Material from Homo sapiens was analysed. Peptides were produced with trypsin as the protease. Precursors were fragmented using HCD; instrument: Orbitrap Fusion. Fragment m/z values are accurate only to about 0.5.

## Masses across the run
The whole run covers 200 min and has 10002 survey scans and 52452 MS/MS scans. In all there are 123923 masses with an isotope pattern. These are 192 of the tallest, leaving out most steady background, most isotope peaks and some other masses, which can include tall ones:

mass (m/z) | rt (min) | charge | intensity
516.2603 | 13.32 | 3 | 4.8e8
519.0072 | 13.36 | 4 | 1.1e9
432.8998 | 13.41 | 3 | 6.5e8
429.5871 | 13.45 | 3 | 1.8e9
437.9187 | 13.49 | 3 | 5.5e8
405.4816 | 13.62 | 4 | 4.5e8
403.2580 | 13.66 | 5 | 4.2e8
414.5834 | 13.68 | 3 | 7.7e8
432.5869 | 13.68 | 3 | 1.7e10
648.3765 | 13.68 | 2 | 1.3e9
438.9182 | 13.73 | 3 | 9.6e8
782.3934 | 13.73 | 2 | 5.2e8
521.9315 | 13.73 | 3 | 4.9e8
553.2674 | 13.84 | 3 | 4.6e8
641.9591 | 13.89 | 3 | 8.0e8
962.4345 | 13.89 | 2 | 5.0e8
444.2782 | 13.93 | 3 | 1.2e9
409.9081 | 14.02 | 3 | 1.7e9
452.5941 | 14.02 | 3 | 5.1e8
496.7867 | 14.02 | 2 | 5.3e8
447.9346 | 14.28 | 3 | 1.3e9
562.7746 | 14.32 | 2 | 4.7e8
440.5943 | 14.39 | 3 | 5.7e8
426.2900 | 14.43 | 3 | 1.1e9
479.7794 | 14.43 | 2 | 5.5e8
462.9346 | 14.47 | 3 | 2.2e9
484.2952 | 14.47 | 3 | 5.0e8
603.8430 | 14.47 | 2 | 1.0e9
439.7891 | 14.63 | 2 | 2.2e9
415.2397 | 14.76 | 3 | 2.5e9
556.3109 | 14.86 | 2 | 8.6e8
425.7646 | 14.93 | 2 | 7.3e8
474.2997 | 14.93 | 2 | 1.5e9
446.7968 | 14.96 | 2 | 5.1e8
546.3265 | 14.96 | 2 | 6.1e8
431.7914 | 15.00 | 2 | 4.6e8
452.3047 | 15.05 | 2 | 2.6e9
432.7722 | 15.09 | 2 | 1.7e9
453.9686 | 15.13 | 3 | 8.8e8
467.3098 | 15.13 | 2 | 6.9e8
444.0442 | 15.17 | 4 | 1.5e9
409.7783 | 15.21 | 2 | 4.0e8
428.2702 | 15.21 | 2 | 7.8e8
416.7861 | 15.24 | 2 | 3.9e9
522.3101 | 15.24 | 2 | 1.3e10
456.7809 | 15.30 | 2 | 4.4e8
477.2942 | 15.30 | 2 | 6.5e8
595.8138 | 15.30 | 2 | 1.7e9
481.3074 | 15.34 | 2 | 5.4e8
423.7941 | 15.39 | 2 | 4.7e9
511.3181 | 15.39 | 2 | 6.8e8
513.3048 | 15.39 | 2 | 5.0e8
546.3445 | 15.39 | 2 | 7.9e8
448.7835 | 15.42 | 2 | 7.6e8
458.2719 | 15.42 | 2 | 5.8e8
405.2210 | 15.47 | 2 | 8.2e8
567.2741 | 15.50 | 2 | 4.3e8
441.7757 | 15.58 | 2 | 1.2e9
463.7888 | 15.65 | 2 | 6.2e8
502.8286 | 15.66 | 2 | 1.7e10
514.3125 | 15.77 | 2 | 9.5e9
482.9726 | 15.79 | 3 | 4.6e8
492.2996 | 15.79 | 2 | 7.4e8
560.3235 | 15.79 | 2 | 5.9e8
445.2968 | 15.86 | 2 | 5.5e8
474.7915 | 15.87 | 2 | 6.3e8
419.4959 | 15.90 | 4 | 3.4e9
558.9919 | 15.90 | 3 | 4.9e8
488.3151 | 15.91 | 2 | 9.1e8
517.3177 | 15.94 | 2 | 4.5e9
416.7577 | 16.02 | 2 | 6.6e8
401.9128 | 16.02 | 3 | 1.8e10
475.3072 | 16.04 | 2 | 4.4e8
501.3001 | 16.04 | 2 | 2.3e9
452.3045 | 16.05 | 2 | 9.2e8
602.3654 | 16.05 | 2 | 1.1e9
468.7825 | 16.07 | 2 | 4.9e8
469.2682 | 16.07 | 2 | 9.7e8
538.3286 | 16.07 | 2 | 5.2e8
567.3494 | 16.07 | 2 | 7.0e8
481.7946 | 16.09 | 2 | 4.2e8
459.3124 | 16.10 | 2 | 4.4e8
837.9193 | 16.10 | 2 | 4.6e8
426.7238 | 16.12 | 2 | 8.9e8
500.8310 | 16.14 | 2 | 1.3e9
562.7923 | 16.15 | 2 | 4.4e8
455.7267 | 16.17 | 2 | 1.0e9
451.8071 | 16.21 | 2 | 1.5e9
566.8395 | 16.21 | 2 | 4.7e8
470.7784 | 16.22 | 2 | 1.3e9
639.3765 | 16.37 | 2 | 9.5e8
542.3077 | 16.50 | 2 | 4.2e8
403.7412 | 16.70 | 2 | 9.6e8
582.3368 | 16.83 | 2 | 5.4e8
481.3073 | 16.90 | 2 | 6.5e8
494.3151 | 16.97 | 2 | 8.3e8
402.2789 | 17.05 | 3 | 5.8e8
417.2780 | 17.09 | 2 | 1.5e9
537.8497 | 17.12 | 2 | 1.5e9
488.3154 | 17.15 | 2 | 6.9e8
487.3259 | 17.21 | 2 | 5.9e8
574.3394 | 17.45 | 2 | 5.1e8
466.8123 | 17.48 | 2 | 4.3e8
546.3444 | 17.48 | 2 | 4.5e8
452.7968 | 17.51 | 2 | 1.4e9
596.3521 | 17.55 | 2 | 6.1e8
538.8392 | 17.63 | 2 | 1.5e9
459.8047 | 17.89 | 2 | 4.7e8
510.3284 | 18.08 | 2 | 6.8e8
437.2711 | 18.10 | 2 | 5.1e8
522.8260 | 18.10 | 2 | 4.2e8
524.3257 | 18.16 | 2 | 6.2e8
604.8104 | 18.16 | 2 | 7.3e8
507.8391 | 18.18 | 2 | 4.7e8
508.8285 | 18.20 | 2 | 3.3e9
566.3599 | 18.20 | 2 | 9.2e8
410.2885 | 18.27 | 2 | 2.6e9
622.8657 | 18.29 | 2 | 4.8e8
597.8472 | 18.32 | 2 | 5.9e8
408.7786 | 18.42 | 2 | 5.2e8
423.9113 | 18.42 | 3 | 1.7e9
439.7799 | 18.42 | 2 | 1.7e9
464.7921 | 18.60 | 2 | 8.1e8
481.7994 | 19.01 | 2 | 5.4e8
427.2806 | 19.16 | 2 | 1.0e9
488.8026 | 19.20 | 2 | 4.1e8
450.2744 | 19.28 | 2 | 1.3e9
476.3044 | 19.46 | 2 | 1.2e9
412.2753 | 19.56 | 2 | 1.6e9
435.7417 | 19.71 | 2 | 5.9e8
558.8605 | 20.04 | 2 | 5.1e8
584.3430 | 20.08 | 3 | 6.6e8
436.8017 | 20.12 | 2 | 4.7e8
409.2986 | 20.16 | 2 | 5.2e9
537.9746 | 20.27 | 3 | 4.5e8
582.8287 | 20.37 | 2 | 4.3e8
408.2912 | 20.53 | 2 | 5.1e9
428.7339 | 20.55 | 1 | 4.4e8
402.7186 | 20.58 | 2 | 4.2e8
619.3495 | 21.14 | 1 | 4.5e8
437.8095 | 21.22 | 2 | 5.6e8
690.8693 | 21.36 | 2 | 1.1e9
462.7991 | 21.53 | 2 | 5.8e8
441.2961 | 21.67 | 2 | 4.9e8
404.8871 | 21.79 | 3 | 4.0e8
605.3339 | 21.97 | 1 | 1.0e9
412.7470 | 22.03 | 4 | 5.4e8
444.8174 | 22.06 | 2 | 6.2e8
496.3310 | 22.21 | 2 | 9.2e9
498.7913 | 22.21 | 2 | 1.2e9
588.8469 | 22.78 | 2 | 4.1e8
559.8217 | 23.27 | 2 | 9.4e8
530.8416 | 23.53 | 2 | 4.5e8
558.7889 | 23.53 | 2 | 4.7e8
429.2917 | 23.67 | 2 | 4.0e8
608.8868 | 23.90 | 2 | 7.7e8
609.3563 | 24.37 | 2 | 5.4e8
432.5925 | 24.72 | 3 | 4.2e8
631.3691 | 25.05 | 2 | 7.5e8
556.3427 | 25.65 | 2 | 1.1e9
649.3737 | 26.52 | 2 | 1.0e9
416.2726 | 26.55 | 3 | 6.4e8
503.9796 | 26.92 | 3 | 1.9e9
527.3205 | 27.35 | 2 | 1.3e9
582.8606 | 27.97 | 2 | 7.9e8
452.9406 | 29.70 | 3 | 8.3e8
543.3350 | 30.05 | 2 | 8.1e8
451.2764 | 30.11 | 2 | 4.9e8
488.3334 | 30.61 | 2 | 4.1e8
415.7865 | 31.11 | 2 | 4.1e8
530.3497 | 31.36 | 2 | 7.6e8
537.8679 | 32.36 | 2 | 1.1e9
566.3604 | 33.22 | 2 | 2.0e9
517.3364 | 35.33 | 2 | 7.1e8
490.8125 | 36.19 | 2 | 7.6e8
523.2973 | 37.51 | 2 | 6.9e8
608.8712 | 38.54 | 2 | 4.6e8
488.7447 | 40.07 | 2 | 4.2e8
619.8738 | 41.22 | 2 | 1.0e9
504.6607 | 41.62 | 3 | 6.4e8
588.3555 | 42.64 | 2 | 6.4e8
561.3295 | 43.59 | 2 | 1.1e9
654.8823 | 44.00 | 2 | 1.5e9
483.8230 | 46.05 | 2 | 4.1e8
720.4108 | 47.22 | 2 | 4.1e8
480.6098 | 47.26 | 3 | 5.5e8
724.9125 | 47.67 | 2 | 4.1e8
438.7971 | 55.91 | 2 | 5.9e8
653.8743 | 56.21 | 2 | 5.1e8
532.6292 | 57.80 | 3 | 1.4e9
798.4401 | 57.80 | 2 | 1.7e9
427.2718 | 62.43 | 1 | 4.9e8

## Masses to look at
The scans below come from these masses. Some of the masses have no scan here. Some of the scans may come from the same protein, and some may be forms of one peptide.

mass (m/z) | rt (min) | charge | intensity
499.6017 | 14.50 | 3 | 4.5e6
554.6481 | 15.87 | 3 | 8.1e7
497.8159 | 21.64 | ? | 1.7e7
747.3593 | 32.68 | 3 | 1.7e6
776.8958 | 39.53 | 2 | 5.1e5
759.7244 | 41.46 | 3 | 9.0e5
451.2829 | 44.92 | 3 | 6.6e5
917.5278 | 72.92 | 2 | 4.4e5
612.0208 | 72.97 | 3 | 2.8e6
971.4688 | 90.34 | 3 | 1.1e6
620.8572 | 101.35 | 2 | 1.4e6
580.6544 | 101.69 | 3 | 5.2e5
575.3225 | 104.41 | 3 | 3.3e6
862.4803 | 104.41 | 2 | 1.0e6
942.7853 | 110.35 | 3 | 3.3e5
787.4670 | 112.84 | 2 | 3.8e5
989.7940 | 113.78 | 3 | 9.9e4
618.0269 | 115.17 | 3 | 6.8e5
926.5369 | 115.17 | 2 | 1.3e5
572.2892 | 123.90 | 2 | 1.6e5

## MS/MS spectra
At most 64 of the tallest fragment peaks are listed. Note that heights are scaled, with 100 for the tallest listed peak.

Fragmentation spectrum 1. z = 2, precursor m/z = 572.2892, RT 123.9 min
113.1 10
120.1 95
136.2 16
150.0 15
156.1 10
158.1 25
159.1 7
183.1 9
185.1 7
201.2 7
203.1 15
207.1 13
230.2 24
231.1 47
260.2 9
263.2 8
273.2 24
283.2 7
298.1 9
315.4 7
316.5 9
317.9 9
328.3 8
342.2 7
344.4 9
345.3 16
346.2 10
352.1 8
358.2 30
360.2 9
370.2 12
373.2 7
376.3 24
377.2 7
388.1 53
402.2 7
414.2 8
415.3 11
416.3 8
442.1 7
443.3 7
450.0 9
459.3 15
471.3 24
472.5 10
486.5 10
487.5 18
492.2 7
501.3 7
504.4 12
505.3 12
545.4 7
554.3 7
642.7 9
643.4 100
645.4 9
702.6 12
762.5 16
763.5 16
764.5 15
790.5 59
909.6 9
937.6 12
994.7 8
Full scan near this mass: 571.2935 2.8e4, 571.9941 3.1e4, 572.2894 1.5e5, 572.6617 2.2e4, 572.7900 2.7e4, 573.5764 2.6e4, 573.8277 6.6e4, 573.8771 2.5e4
Best candidate: (tmt)-QLGDFFGM, probability 98%
Protein: Protein Red (IK, Q13123)
What each peak is: 120.1 [Imm-F], 150.0 [y(1)], 207.1 [y(2)], 358.2 [b(1)], 443.3 [a(2)], 471.3 [b(2)], 472.5 [b(2) isotope], 501.3 [y(4)], 643.4 [b(4)], 762.5 [a(5)], 790.5 [b(5)], 937.6 [b(6)]

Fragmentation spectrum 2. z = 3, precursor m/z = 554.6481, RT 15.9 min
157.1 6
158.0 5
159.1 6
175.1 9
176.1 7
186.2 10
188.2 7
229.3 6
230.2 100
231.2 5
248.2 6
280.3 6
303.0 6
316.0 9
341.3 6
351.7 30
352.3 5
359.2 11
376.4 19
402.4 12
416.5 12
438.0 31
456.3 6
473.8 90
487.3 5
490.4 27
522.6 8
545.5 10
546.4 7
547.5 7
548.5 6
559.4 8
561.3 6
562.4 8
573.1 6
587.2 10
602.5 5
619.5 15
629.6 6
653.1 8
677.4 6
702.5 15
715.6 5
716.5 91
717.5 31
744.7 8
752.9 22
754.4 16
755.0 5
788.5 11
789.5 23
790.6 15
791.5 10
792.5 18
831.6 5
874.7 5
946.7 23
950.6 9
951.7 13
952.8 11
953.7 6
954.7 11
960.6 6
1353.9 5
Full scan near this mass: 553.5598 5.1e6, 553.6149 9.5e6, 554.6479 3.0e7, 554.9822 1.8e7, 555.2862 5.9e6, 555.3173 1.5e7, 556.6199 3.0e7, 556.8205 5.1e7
Best candidate: (tmt)-K(tmt)DEDPENK(tmt), probability 99%
Protein: Protein Red (IK, Q13123)
What each peak is: 351.7 [b(2)++], 359.2 [y(4)++ or y(1)-NH3], 376.4 [y(1)], 416.5 [y(5)++ or b(3)++], 473.8 [b(4)++], 490.4 [y(2)], 522.6 [b(5)++], 587.2 [b(6)++], 602.5 [y(3)-NH3], 619.5 [y(3)], 702.5 [b(2)], 716.5 [y(4)], 717.5 [y(4) isotope], 946.7 [b(4)], 960.6 [y(6)]

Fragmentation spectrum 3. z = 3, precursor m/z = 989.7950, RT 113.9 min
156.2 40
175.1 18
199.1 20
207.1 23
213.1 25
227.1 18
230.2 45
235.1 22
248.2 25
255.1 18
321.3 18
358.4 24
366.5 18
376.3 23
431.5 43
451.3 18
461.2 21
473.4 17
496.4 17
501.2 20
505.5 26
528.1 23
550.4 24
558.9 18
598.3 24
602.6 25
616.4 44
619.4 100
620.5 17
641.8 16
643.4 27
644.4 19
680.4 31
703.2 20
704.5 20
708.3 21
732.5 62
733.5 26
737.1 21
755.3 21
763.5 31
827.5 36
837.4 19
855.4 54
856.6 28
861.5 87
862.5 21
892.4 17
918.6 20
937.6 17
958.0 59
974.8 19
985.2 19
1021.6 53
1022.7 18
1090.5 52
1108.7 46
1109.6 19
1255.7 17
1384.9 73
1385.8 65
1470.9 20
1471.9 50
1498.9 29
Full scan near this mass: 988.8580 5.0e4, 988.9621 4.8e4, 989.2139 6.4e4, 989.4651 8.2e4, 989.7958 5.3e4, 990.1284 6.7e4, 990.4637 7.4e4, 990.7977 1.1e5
Best candidate: (tmt)-QTC(cam)LEC(cam)SFEIPDFPNHFPTYVH, probability 99%
Protein: Pogo transposable element with ZNF domain (POGZ, Q7Z3K3)
What each peak is: 156.2 [y(1)], 230.2 [b(2)++], 358.4 [b(1)], 431.5 [a(2)], 616.4 [y(5)], 619.4 [b(3)], 620.5 [b(3) isotope], 703.2 [y(17)+++], 732.5 [b(4)], 733.5 [b(4) isotope], 763.5 [y(6)], 837.4 [y(20)+++], 855.4 [b(12)++], 861.5 [b(5)], 862.5 [b(5) isotope], 1021.6 [b(6)], 1022.7 [b(6) isotope], 1108.7 [b(7)], 1109.6 [b(7) isotope], 1384.9 [b(9)], 1385.8 [b(9) isotope], 1470.9 [y(12)]

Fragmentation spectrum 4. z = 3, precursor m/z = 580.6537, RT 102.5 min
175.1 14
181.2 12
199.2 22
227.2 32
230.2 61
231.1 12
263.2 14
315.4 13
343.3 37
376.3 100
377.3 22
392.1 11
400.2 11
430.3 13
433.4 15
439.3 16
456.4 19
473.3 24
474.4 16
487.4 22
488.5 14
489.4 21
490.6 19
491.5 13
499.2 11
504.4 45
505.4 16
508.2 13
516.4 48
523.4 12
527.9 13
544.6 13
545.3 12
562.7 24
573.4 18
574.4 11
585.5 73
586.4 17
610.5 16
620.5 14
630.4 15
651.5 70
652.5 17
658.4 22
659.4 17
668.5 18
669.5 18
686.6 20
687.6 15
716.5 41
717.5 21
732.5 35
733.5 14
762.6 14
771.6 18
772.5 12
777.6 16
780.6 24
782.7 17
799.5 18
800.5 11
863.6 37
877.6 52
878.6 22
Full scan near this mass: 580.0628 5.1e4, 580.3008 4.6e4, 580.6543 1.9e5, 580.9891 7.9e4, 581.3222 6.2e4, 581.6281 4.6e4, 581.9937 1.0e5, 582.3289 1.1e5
Best candidate: (tmt)-IIEMM(ox)PEFQK(tmt), probability 55%; (tmt)-IIEM(ox)MPEFQK(tmt), probability 45%
Protein: Cytosolic 5'-nucleotidase 3A (NT5C3A, Q9H0P0)
What each peak is (first sequence): 315.4 [a(1)], 343.3 [b(1)], 376.3 [y(1)], 377.3 [y(1) isotope], 439.3 [y(5)++], 456.4 [b(2)], 487.4 [y(2)-NH3], 504.4 [y(2)], 505.4 [y(2) isotope], 585.5 [b(3)], 586.4 [b(3) isotope], 651.5 [y(3)], 652.5 [y(3) isotope], 716.5 [b(4)], 717.5 [b(4) isotope], 780.6 [y(4)], 863.6 [b(5)], 877.6 [y(5)], 878.6 [y(5) isotope]

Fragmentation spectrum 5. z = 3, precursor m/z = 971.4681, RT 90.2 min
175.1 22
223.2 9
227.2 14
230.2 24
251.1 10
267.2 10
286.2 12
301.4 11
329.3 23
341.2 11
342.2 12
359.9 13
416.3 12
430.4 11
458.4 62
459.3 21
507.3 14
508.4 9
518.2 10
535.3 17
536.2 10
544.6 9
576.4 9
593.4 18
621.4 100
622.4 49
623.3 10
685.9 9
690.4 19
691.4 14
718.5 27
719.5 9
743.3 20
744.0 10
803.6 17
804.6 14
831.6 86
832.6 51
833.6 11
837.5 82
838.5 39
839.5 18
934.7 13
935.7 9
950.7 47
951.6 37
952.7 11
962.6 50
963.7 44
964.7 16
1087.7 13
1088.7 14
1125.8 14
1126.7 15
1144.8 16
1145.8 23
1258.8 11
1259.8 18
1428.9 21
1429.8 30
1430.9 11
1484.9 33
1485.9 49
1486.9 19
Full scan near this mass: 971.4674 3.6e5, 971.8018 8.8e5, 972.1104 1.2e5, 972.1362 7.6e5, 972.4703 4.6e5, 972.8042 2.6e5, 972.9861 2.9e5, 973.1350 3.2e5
Best candidate: (tmt)-VEYPIMYSTDPENGHIFNC(cam)IQR, probability 99%
Protein: Glutathione S-transferase 3, mitochondrial (MGST3, O14880)
What each peak is: 175.1 [y(1)], 286.2 [y(2)-NH3], 301.4 [a(1)], 329.3 [b(1)], 416.3 [y(3) or b(5)++], 430.4 [a(2)], 458.4 [b(2)], 459.3 [b(2) isotope], 544.6 [y(8)++], 576.4 [y(4)], 593.4 [a(3)], 621.4 [b(3)], 622.4 [b(3) isotope], 690.4 [y(5)], 718.5 [b(4)], 719.5 [b(4) isotope], 743.3 [y(12)++], 803.6 [a(5)], 831.6 [b(5)], 832.6 [b(5) isotope], 837.5 [y(6)], 838.5 [y(6) isotope], 950.7 [y(7)], 962.6 [b(6)], 1087.7 [y(8)], 1125.8 [b(7)], 1126.7 [y(9)-H2O], 1144.8 [y(9)], 1258.8 [y(10)], 1428.9 [b(10)], 1484.9 [y(12)]

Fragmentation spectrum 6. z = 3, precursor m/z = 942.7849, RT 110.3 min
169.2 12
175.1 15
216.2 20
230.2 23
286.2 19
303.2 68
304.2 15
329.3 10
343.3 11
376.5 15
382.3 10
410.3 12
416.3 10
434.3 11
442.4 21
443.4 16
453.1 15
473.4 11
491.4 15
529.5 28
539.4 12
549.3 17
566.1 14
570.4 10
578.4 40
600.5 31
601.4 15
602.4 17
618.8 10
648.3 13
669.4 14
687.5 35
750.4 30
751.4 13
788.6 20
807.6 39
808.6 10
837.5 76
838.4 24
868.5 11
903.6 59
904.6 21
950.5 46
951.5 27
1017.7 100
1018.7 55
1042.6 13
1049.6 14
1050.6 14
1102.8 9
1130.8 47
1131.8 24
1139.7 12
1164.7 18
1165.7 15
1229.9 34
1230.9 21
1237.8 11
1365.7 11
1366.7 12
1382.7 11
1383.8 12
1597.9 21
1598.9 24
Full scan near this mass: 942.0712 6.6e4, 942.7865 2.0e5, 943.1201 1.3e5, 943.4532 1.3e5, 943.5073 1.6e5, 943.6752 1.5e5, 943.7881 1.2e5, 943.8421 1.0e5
Best candidate: (tmt)-LVSASTDNIVSQW(diox)DVLSGDC(cam)DQR, probability 90%
Protein: Retinoblastoma-binding protein 5 (RBBP5, Q15291)
What each peak is: 286.2 [y(2)-NH3], 303.2 [y(2)], 343.3 [b(1)], 442.4 [b(2)], 529.5 [b(3)], 566.1 [b(9)++], 578.4 [y(4)], 600.5 [b(4)], 601.4 [b(4) isotope], 687.5 [b(5)], 750.4 [y(6)], 751.4 [y(6) isotope], 788.6 [b(6)], 837.5 [y(7)], 838.4 [y(7) isotope], 903.6 [b(7)], 904.6 [b(7) isotope], 950.5 [y(8)], 951.5 [y(8) isotope], 1017.7 [b(8)], 1018.7 [b(8) isotope], 1049.6 [y(9)], 1130.8 [b(9)], 1131.8 [b(9) isotope], 1164.7 [y(10)], 1165.7 [y(10) isotope], 1229.9 [b(10)], 1230.9 [b(10) isotope], 1365.7 [y(11)-NH3], 1382.7 [y(11)], 1597.9 [y(13)], 1598.9 [y(13) isotope]

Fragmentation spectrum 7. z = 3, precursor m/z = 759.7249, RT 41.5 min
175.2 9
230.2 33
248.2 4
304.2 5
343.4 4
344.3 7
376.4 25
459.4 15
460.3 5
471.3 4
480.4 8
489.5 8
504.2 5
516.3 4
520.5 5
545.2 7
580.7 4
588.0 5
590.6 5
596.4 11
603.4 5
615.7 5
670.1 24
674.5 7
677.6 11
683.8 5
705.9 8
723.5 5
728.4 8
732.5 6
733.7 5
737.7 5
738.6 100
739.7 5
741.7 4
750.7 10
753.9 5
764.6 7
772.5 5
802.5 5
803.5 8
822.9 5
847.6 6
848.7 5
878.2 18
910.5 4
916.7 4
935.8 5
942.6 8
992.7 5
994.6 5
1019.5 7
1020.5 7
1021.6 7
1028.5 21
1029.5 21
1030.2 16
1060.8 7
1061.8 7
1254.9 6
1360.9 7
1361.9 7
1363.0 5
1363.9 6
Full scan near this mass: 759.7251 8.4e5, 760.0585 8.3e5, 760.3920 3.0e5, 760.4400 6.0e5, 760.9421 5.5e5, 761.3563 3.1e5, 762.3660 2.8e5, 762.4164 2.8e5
Best candidate: (tmt)-NDGSAERPYFM(ox)SSTLK(tmt), probability 99%
Protein: Choline transporter-like protein 2 (SLC44A2, Q8IWA5)
What each peak is: 230.2 [b(2)++], 344.3 [b(1)], 376.4 [y(1)], 459.4 [b(2)], 460.3 [b(2) isotope], 480.4 [b(7)++], 489.5 [y(2)], 516.3 [b(3)], 590.6 [y(3)], 603.4 [b(4)], 674.5 [b(5)], 677.6 [y(4)], 764.6 [y(5)], 802.5 [y(11)++], 803.5 [b(6)]

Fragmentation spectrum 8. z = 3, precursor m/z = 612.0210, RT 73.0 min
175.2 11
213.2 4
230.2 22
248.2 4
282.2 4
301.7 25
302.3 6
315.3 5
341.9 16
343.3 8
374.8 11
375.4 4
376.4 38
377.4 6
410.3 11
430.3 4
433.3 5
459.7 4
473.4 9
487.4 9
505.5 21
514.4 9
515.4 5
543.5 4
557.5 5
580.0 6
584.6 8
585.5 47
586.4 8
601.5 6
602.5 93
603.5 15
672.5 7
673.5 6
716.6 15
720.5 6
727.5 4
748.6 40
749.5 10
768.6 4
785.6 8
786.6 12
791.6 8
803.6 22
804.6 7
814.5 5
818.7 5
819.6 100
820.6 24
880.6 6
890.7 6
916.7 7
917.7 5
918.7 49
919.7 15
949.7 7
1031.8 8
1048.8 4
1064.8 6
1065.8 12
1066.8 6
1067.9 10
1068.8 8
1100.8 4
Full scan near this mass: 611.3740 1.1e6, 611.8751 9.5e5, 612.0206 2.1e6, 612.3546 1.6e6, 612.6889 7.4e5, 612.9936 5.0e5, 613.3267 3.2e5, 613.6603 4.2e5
Best candidate: (tmt)-IGNAYAVLSNPEK(tmt), probability 99%
Protein: DnaJ homolog subfamily B member 14 (DNAJB14, Q8TBM8)
What each peak is: 301.7 [y(3)++], 343.3 [b(1)], 374.8 [b(5)++], 376.4 [y(1)], 377.4 [y(1) isotope], 410.3 [b(6)++], 487.4 [y(2)-H2O], 505.5 [y(2)], 514.4 [b(3)], 557.5 [a(4)], 584.6 [y(3)-H2O], 585.5 [b(4)], 586.4 [b(4) isotope], 602.5 [y(3)], 603.5 [y(3) isotope], 716.6 [y(4)], 720.5 [a(5)], 748.6 [b(5)], 749.5 [b(5) isotope], 785.6 [y(5)-H2O], 786.6 [y(5)-NH3], 803.6 [y(5)], 804.6 [y(5) isotope], 819.6 [b(6)], 820.6 [b(6) isotope], 916.7 [y(6)], 918.7 [b(7)], 919.7 [b(7) isotope], 1031.8 [b(8)], 1100.8 [b(9)-H2O]

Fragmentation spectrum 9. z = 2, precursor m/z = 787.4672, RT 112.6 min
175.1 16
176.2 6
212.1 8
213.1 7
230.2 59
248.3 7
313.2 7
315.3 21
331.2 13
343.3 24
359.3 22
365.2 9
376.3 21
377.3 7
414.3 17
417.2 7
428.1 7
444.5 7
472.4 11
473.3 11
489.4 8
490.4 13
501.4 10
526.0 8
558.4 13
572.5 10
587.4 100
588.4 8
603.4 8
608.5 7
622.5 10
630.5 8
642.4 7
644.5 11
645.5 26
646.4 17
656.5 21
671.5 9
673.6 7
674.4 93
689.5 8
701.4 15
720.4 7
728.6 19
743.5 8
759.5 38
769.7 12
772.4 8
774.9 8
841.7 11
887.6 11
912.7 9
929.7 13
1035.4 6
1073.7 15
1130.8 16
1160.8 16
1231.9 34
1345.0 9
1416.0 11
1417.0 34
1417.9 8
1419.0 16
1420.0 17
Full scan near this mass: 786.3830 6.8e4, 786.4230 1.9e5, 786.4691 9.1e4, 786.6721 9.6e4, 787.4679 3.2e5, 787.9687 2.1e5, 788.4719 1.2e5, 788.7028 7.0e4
Best candidate: (tmt)-IASGLGLAW(diox)IVGR, probability 85%
Protein: Glutathione S-transferase 3, mitochondrial (MGST3, O14880)
What each peak is: 175.1 [y(1)], 313.2 [y(3)-H2O], 315.3 [a(1)], 331.2 [y(3)], 343.3 [b(1)], 414.3 [b(2)], 444.5 [y(4)], 473.3 [a(3)], 501.4 [b(3)], 558.4 [b(4)], 644.5 [y(5)-H2O], 645.5 [y(5)-NH3], 671.5 [b(5)], 728.6 [b(6)], 841.7 [b(7)], 912.7 [b(8)], 1073.7 [y(10)], 1130.8 [b(9)], 1160.8 [y(11)], 1231.9 [y(12)]

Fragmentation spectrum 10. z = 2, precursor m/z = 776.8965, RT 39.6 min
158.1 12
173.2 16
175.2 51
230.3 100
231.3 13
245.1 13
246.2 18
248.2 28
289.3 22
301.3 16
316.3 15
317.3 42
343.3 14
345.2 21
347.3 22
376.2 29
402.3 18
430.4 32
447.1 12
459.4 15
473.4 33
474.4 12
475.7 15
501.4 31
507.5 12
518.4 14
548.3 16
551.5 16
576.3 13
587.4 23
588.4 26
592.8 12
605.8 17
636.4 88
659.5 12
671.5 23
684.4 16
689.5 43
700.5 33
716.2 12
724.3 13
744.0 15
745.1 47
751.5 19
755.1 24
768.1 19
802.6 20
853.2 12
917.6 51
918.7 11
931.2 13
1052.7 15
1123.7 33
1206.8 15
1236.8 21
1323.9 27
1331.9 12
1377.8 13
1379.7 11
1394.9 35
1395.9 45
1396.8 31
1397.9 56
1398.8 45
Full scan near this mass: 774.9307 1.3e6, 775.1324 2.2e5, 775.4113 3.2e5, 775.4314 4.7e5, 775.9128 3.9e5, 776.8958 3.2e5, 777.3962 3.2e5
Best candidate: (tmt)-SLASTLDC(cam)ETAR, probability 99%
Protein: Spindle and kinetochore-associated protein 3 (SKA3, Q8IX90)
What each peak is: 158.1 [y(1)-NH3], 175.2 [y(1)], 246.2 [y(2)], 289.3 [a(1)], 317.3 [b(1)], 347.3 [y(3)], 376.2 [y(6)++], 402.3 [a(2)], 430.4 [b(2)], 473.4 [a(3)], 501.4 [b(3)], 588.4 [b(4)], 636.4 [y(5)], 671.5 [b(5)-H2O], 689.5 [b(5)], 751.5 [y(6)], 768.1 [p-H2O++], 802.6 [b(6)], 917.6 [b(7)], 918.7 [b(7) isotope], 1052.7 [y(9)], 1123.7 [y(10)], 1206.8 [b(9)], 1236.8 [y(11)]

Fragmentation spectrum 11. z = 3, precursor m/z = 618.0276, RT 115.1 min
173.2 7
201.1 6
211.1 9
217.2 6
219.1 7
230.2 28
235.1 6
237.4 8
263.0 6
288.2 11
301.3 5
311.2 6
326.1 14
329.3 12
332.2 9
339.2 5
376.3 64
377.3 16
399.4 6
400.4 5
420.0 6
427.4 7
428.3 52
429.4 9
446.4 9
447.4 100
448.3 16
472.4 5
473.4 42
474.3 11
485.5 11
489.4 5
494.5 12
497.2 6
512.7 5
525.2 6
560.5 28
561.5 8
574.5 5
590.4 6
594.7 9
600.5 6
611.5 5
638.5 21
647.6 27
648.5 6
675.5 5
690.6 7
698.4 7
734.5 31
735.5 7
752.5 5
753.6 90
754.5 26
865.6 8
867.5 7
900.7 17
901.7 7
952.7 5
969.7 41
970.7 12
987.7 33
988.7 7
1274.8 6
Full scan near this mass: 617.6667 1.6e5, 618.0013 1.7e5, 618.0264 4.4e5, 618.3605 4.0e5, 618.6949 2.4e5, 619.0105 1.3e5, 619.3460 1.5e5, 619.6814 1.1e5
Best candidate: (tmt)-VVPLDFSMSSLAK(tmt), probability 99%
Protein: Mismatch repair endonuclease PMS2 (PMS2, P54278)
What each peak is: 301.3 [a(1)], 329.3 [b(1)], 376.3 [y(1)], 377.3 [y(1) isotope], 428.3 [b(2)], 447.4 [y(2)], 448.3 [y(2) isotope], 485.5 [b(7)-H2O++], 494.5 [b(7)++], 560.5 [y(3)], 561.5 [y(3) isotope], 638.5 [b(4)], 647.6 [y(4)], 648.5 [y(4) isotope], 734.5 [y(5)], 753.6 [b(5)], 754.5 [b(5) isotope], 865.6 [y(6)], 900.7 [b(6)], 901.7 [b(6) isotope], 952.7 [y(7)], 987.7 [b(7)], 988.7 [b(7) isotope], 1274.8 [b(10)-H2O]

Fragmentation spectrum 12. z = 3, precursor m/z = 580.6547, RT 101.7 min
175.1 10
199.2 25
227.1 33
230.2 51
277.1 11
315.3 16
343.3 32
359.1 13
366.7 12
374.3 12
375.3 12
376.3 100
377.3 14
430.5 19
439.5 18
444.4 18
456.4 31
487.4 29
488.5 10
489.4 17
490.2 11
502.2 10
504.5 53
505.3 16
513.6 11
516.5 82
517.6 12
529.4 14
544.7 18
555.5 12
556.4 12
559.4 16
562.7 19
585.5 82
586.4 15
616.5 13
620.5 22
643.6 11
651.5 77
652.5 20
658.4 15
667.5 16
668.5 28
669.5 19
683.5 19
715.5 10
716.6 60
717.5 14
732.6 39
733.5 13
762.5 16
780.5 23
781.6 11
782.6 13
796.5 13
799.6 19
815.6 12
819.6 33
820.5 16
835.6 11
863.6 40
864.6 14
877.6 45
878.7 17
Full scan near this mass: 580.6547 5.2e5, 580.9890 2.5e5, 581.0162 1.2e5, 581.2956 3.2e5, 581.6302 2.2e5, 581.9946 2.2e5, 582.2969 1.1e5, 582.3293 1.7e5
Best candidate: (tmt)-IIEM(ox)MPEFQK(tmt), probability 85%; (tmt)-IIEMM(ox)PEFQK(tmt), probability 15%
Protein: Cytosolic 5'-nucleotidase 3A (NT5C3A, Q9H0P0)
What each peak is (first sequence): 343.3 [b(1)], 376.3 [y(1)], 377.3 [y(1) isotope], 439.5 [y(5)++], 456.4 [b(2)], 487.4 [y(2)-NH3], 488.5 [y(2)-NH3 isotope], 504.5 [y(2)], 505.3 [y(2) isotope], 585.5 [b(3)], 586.4 [b(3) isotope], 651.5 [y(3)], 652.5 [y(3) isotope], 732.6 [b(4)], 733.5 [b(4) isotope], 762.5 [y(4)-H2O], 780.5 [y(4)], 781.6 [y(4) isotope], 863.6 [b(5)], 864.6 [b(5) isotope], 877.6 [y(5)], 878.7 [y(5) isotope]

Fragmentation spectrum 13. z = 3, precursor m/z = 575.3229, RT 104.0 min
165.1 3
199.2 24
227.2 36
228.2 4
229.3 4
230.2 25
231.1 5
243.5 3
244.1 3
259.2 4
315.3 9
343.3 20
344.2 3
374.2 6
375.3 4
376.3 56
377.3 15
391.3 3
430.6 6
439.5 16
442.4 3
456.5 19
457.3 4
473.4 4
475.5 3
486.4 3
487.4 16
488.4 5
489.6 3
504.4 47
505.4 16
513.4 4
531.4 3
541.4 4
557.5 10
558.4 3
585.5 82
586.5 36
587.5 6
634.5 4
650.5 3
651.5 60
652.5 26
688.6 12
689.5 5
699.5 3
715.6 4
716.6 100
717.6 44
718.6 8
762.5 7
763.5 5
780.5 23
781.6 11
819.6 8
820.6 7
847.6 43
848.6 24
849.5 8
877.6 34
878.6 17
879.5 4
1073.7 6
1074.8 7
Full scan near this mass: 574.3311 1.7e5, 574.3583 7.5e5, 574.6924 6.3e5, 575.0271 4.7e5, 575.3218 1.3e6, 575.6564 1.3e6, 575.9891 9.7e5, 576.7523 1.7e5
Relative to scan 12, this peptide measures about 16.00 Da lighter. The peaks in common include scan 12's b(2), b(3), y(1), y(2), y(3), y(4), y(5) and y(5)++. Moved by the same mass: that scan's b(4) to 716.6, b(5) to 847.6.
Best candidate: (tmt)-IIEMMPEFQK(tmt), probability 99%
Protein: Cytosolic 5'-nucleotidase 3A (NT5C3A, Q9H0P0)
What each peak is: 315.3 [a(1)], 343.3 [b(1)], 376.3 [y(1)], 377.3 [y(1) isotope], 439.5 [y(5)++], 456.5 [b(2)], 457.3 [b(2) isotope], 486.4 [y(2)-H2O], 487.4 [y(2)-NH3], 488.4 [y(2)-NH3 isotope], 504.4 [y(2)], 505.4 [y(2) isotope], 557.5 [a(3)], 585.5 [b(3)], 586.5 [b(3) isotope], 634.5 [y(3)-NH3], 651.5 [y(3)], 652.5 [y(3) isotope], 688.6 [a(4)], 716.6 [b(4)], 717.6 [b(4) isotope], 762.5 [y(4)-H2O], 780.5 [y(4)], 781.6 [y(4) isotope], 847.6 [b(5)], 848.6 [b(5) isotope], 877.6 [y(5)], 878.6 [y(5) isotope], 1073.7 [b(7)]

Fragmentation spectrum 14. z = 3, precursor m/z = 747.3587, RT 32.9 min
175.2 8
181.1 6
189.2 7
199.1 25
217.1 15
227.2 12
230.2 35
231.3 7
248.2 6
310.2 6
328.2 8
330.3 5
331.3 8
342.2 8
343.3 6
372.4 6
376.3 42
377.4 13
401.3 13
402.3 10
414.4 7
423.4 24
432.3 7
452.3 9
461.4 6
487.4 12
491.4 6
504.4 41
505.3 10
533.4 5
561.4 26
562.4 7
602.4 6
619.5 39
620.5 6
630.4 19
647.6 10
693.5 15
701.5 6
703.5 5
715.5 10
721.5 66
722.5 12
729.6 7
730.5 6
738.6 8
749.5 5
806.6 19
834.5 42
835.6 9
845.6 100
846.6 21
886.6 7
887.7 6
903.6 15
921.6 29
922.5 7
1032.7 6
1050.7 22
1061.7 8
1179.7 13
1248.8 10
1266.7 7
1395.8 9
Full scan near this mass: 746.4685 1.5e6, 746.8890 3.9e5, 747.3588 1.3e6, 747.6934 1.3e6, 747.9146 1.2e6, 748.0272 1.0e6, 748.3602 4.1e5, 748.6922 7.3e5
Best candidate: (tmt)-TTEC(cam)ISEESEPEDQK(tmt), probability 99%
Protein: GrpE protein homolog 2, mitochondrial (GRPEL2, Q8TAA5)
What each peak is: 310.2 [y(3)++], 331.3 [b(1)], 376.3 [y(1)], 377.4 [y(1) isotope], 423.4 [y(5)++], 432.3 [b(2)], 487.4 [y(2)-NH3], 504.4 [y(2)], 505.3 [y(2) isotope], 533.4 [a(3)], 561.4 [b(3)], 562.4 [b(3) isotope], 602.4 [y(3)-NH3], 619.5 [y(3)], 620.5 [y(3) isotope], 693.5 [a(4)], 703.5 [b(4)-H2O], 721.5 [b(4)], 722.5 [b(4) isotope], 806.6 [a(5)], 834.5 [b(5)], 835.6 [b(5) isotope], 845.6 [y(5)], 846.6 [y(5) isotope], 903.6 [b(6)-H2O], 921.6 [b(6)], 922.5 [b(6) isotope], 1032.7 [b(7)-H2O], 1050.7 [b(7)], 1061.7 [y(7)], 1179.7 [b(8)], 1248.8 [b(9)-H2O], 1266.7 [b(9)], 1395.8 [b(10)]

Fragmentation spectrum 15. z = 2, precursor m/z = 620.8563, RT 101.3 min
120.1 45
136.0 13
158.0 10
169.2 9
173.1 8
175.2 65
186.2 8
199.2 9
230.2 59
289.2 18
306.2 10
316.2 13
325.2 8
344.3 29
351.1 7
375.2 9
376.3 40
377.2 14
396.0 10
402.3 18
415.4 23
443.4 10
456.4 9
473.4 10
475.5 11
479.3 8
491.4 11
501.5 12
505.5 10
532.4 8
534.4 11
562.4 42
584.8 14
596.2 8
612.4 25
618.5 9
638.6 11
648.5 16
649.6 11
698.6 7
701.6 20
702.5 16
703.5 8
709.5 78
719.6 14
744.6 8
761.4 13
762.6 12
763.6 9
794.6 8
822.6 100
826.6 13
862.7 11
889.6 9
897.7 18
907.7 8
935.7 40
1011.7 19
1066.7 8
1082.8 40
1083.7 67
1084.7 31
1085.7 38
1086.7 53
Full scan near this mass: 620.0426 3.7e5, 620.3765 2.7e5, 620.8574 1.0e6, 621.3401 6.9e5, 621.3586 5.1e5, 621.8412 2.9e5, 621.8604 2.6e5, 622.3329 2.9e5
Best candidate: (tmt)-NAFFLLMR, probability 99%
Protein: Choline transporter-like protein 2 (SLC44A2, Q8IWA5)
What each peak is: 120.1 [Imm-F], 175.2 [y(1)], 289.2 [y(2)-NH3], 306.2 [y(2)], 316.2 [a(1)], 344.3 [b(1)], 402.3 [y(3)-NH3], 415.4 [b(2)], 532.4 [y(4)], 534.4 [a(3)], 562.4 [b(3)], 709.5 [b(4)], 822.6 [b(5)], 826.6 [y(6)], 897.7 [y(7)], 907.7 [a(6)], 935.7 [b(6)], 1066.7 [b(7)]

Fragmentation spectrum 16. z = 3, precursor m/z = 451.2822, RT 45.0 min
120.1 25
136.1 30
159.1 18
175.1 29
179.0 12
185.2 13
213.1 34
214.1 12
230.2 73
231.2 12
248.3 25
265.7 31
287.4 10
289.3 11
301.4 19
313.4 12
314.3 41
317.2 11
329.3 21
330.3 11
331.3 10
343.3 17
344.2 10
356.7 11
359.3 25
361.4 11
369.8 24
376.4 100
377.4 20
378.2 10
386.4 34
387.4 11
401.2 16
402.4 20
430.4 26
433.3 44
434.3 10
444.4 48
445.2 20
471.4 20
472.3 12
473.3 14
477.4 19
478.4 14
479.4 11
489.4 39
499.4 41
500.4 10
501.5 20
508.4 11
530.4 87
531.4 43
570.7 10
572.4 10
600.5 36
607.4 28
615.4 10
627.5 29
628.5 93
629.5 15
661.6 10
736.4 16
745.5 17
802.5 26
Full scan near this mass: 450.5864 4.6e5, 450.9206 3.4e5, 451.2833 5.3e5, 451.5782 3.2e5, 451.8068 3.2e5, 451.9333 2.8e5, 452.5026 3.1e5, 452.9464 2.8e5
Best candidate: (tmt)-VGLEPPPGK(tmt), probability 99%
Protein: Cancer-related nucleoside-triphosphatase (NTPCR, Q9BSD7)
What each peak is: 265.7 [y(3)++], 314.3 [y(4)++], 329.3 [b(1)], 359.3 [y(1)-NH3], 376.4 [y(1)], 377.4 [y(1) isotope], 386.4 [b(2)], 387.4 [b(2) isotope], 433.3 [y(2)], 434.3 [y(2) isotope], 499.4 [b(3)], 500.4 [b(3) isotope], 530.4 [y(3)], 627.5 [y(4)], 628.5 [b(4)], 629.5 [b(4) isotope]

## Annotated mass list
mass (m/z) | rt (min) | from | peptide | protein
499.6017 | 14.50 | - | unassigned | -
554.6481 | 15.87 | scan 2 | (tmt)-K(tmt)DEDPENK(tmt) | IK
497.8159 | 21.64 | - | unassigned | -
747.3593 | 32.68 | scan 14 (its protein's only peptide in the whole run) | (tmt)-TTEC(cam)ISEESEPEDQK(tmt) | GRPEL2 (rests on one peptide)
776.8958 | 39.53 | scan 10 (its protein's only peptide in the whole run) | (tmt)-SLASTLDC(cam)ETAR | SKA3 (rests on one peptide)
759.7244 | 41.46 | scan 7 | (tmt)-NDGSAERPYFM(ox)SSTLK(tmt) | SLC44A2
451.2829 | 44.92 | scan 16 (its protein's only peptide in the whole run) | (tmt)-VGLEPPPGK(tmt) | NTPCR (rests on one peptide)
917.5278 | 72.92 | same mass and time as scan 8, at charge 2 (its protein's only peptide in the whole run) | (tmt)-IGNAYAVLSNPEK(tmt) | DNAJB14 (rests on one peptide)
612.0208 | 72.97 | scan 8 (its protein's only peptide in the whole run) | (tmt)-IGNAYAVLSNPEK(tmt) | DNAJB14 (rests on one peptide)
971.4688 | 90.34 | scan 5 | (tmt)-VEYPIMYSTDPENGHIFNC(cam)IQR | MGST3
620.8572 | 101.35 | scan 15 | (tmt)-NAFFLLMR | SLC44A2
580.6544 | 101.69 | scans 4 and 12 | (tmt)-IIEM(ox)MPEFQK(tmt) (site uncertain) | NT5C3A
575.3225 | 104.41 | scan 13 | (tmt)-IIEMMPEFQK(tmt) | NT5C3A
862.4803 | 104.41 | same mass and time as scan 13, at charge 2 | (tmt)-IIEMMPEFQK(tmt) | NT5C3A
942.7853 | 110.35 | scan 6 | (tmt)-LVSASTDNIVSQW(diox)DVLSGDC(cam)DQR | RBBP5
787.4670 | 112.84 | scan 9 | (tmt)-IASGLGLAW(diox)IVGR | MGST3
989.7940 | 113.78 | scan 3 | (tmt)-QTC(cam)LEC(cam)SFEIPDFPNHFPTYVH | POGZ
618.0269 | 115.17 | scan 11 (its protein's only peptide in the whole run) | (tmt)-VVPLDFSMSSLAK(tmt) | PMS2 (rests on one peptide)
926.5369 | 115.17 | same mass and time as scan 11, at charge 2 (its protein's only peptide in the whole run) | (tmt)-VVPLDFSMSSLAK(tmt) | PMS2 (rests on one peptide)
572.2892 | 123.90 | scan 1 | (tmt)-QLGDFFGM | IK

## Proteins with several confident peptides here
- Scans 1 and 2: 2 peptides of Protein Red (IK, Q13123). These scans cover residues 198-205 and 434-441 of its 557 residues.
- Scans 5 and 9: 2 peptides of Glutathione S-transferase 3, mitochondrial (MGST3, O14880). These scans cover residues 38-59 and 85-97 of its 152 residues.
- Scans 7 and 15: 2 peptides of Choline transporter-like protein 2 (SLC44A2, Q8IWA5). These scans cover residues 579-586 and 678-693 of its 706 residues.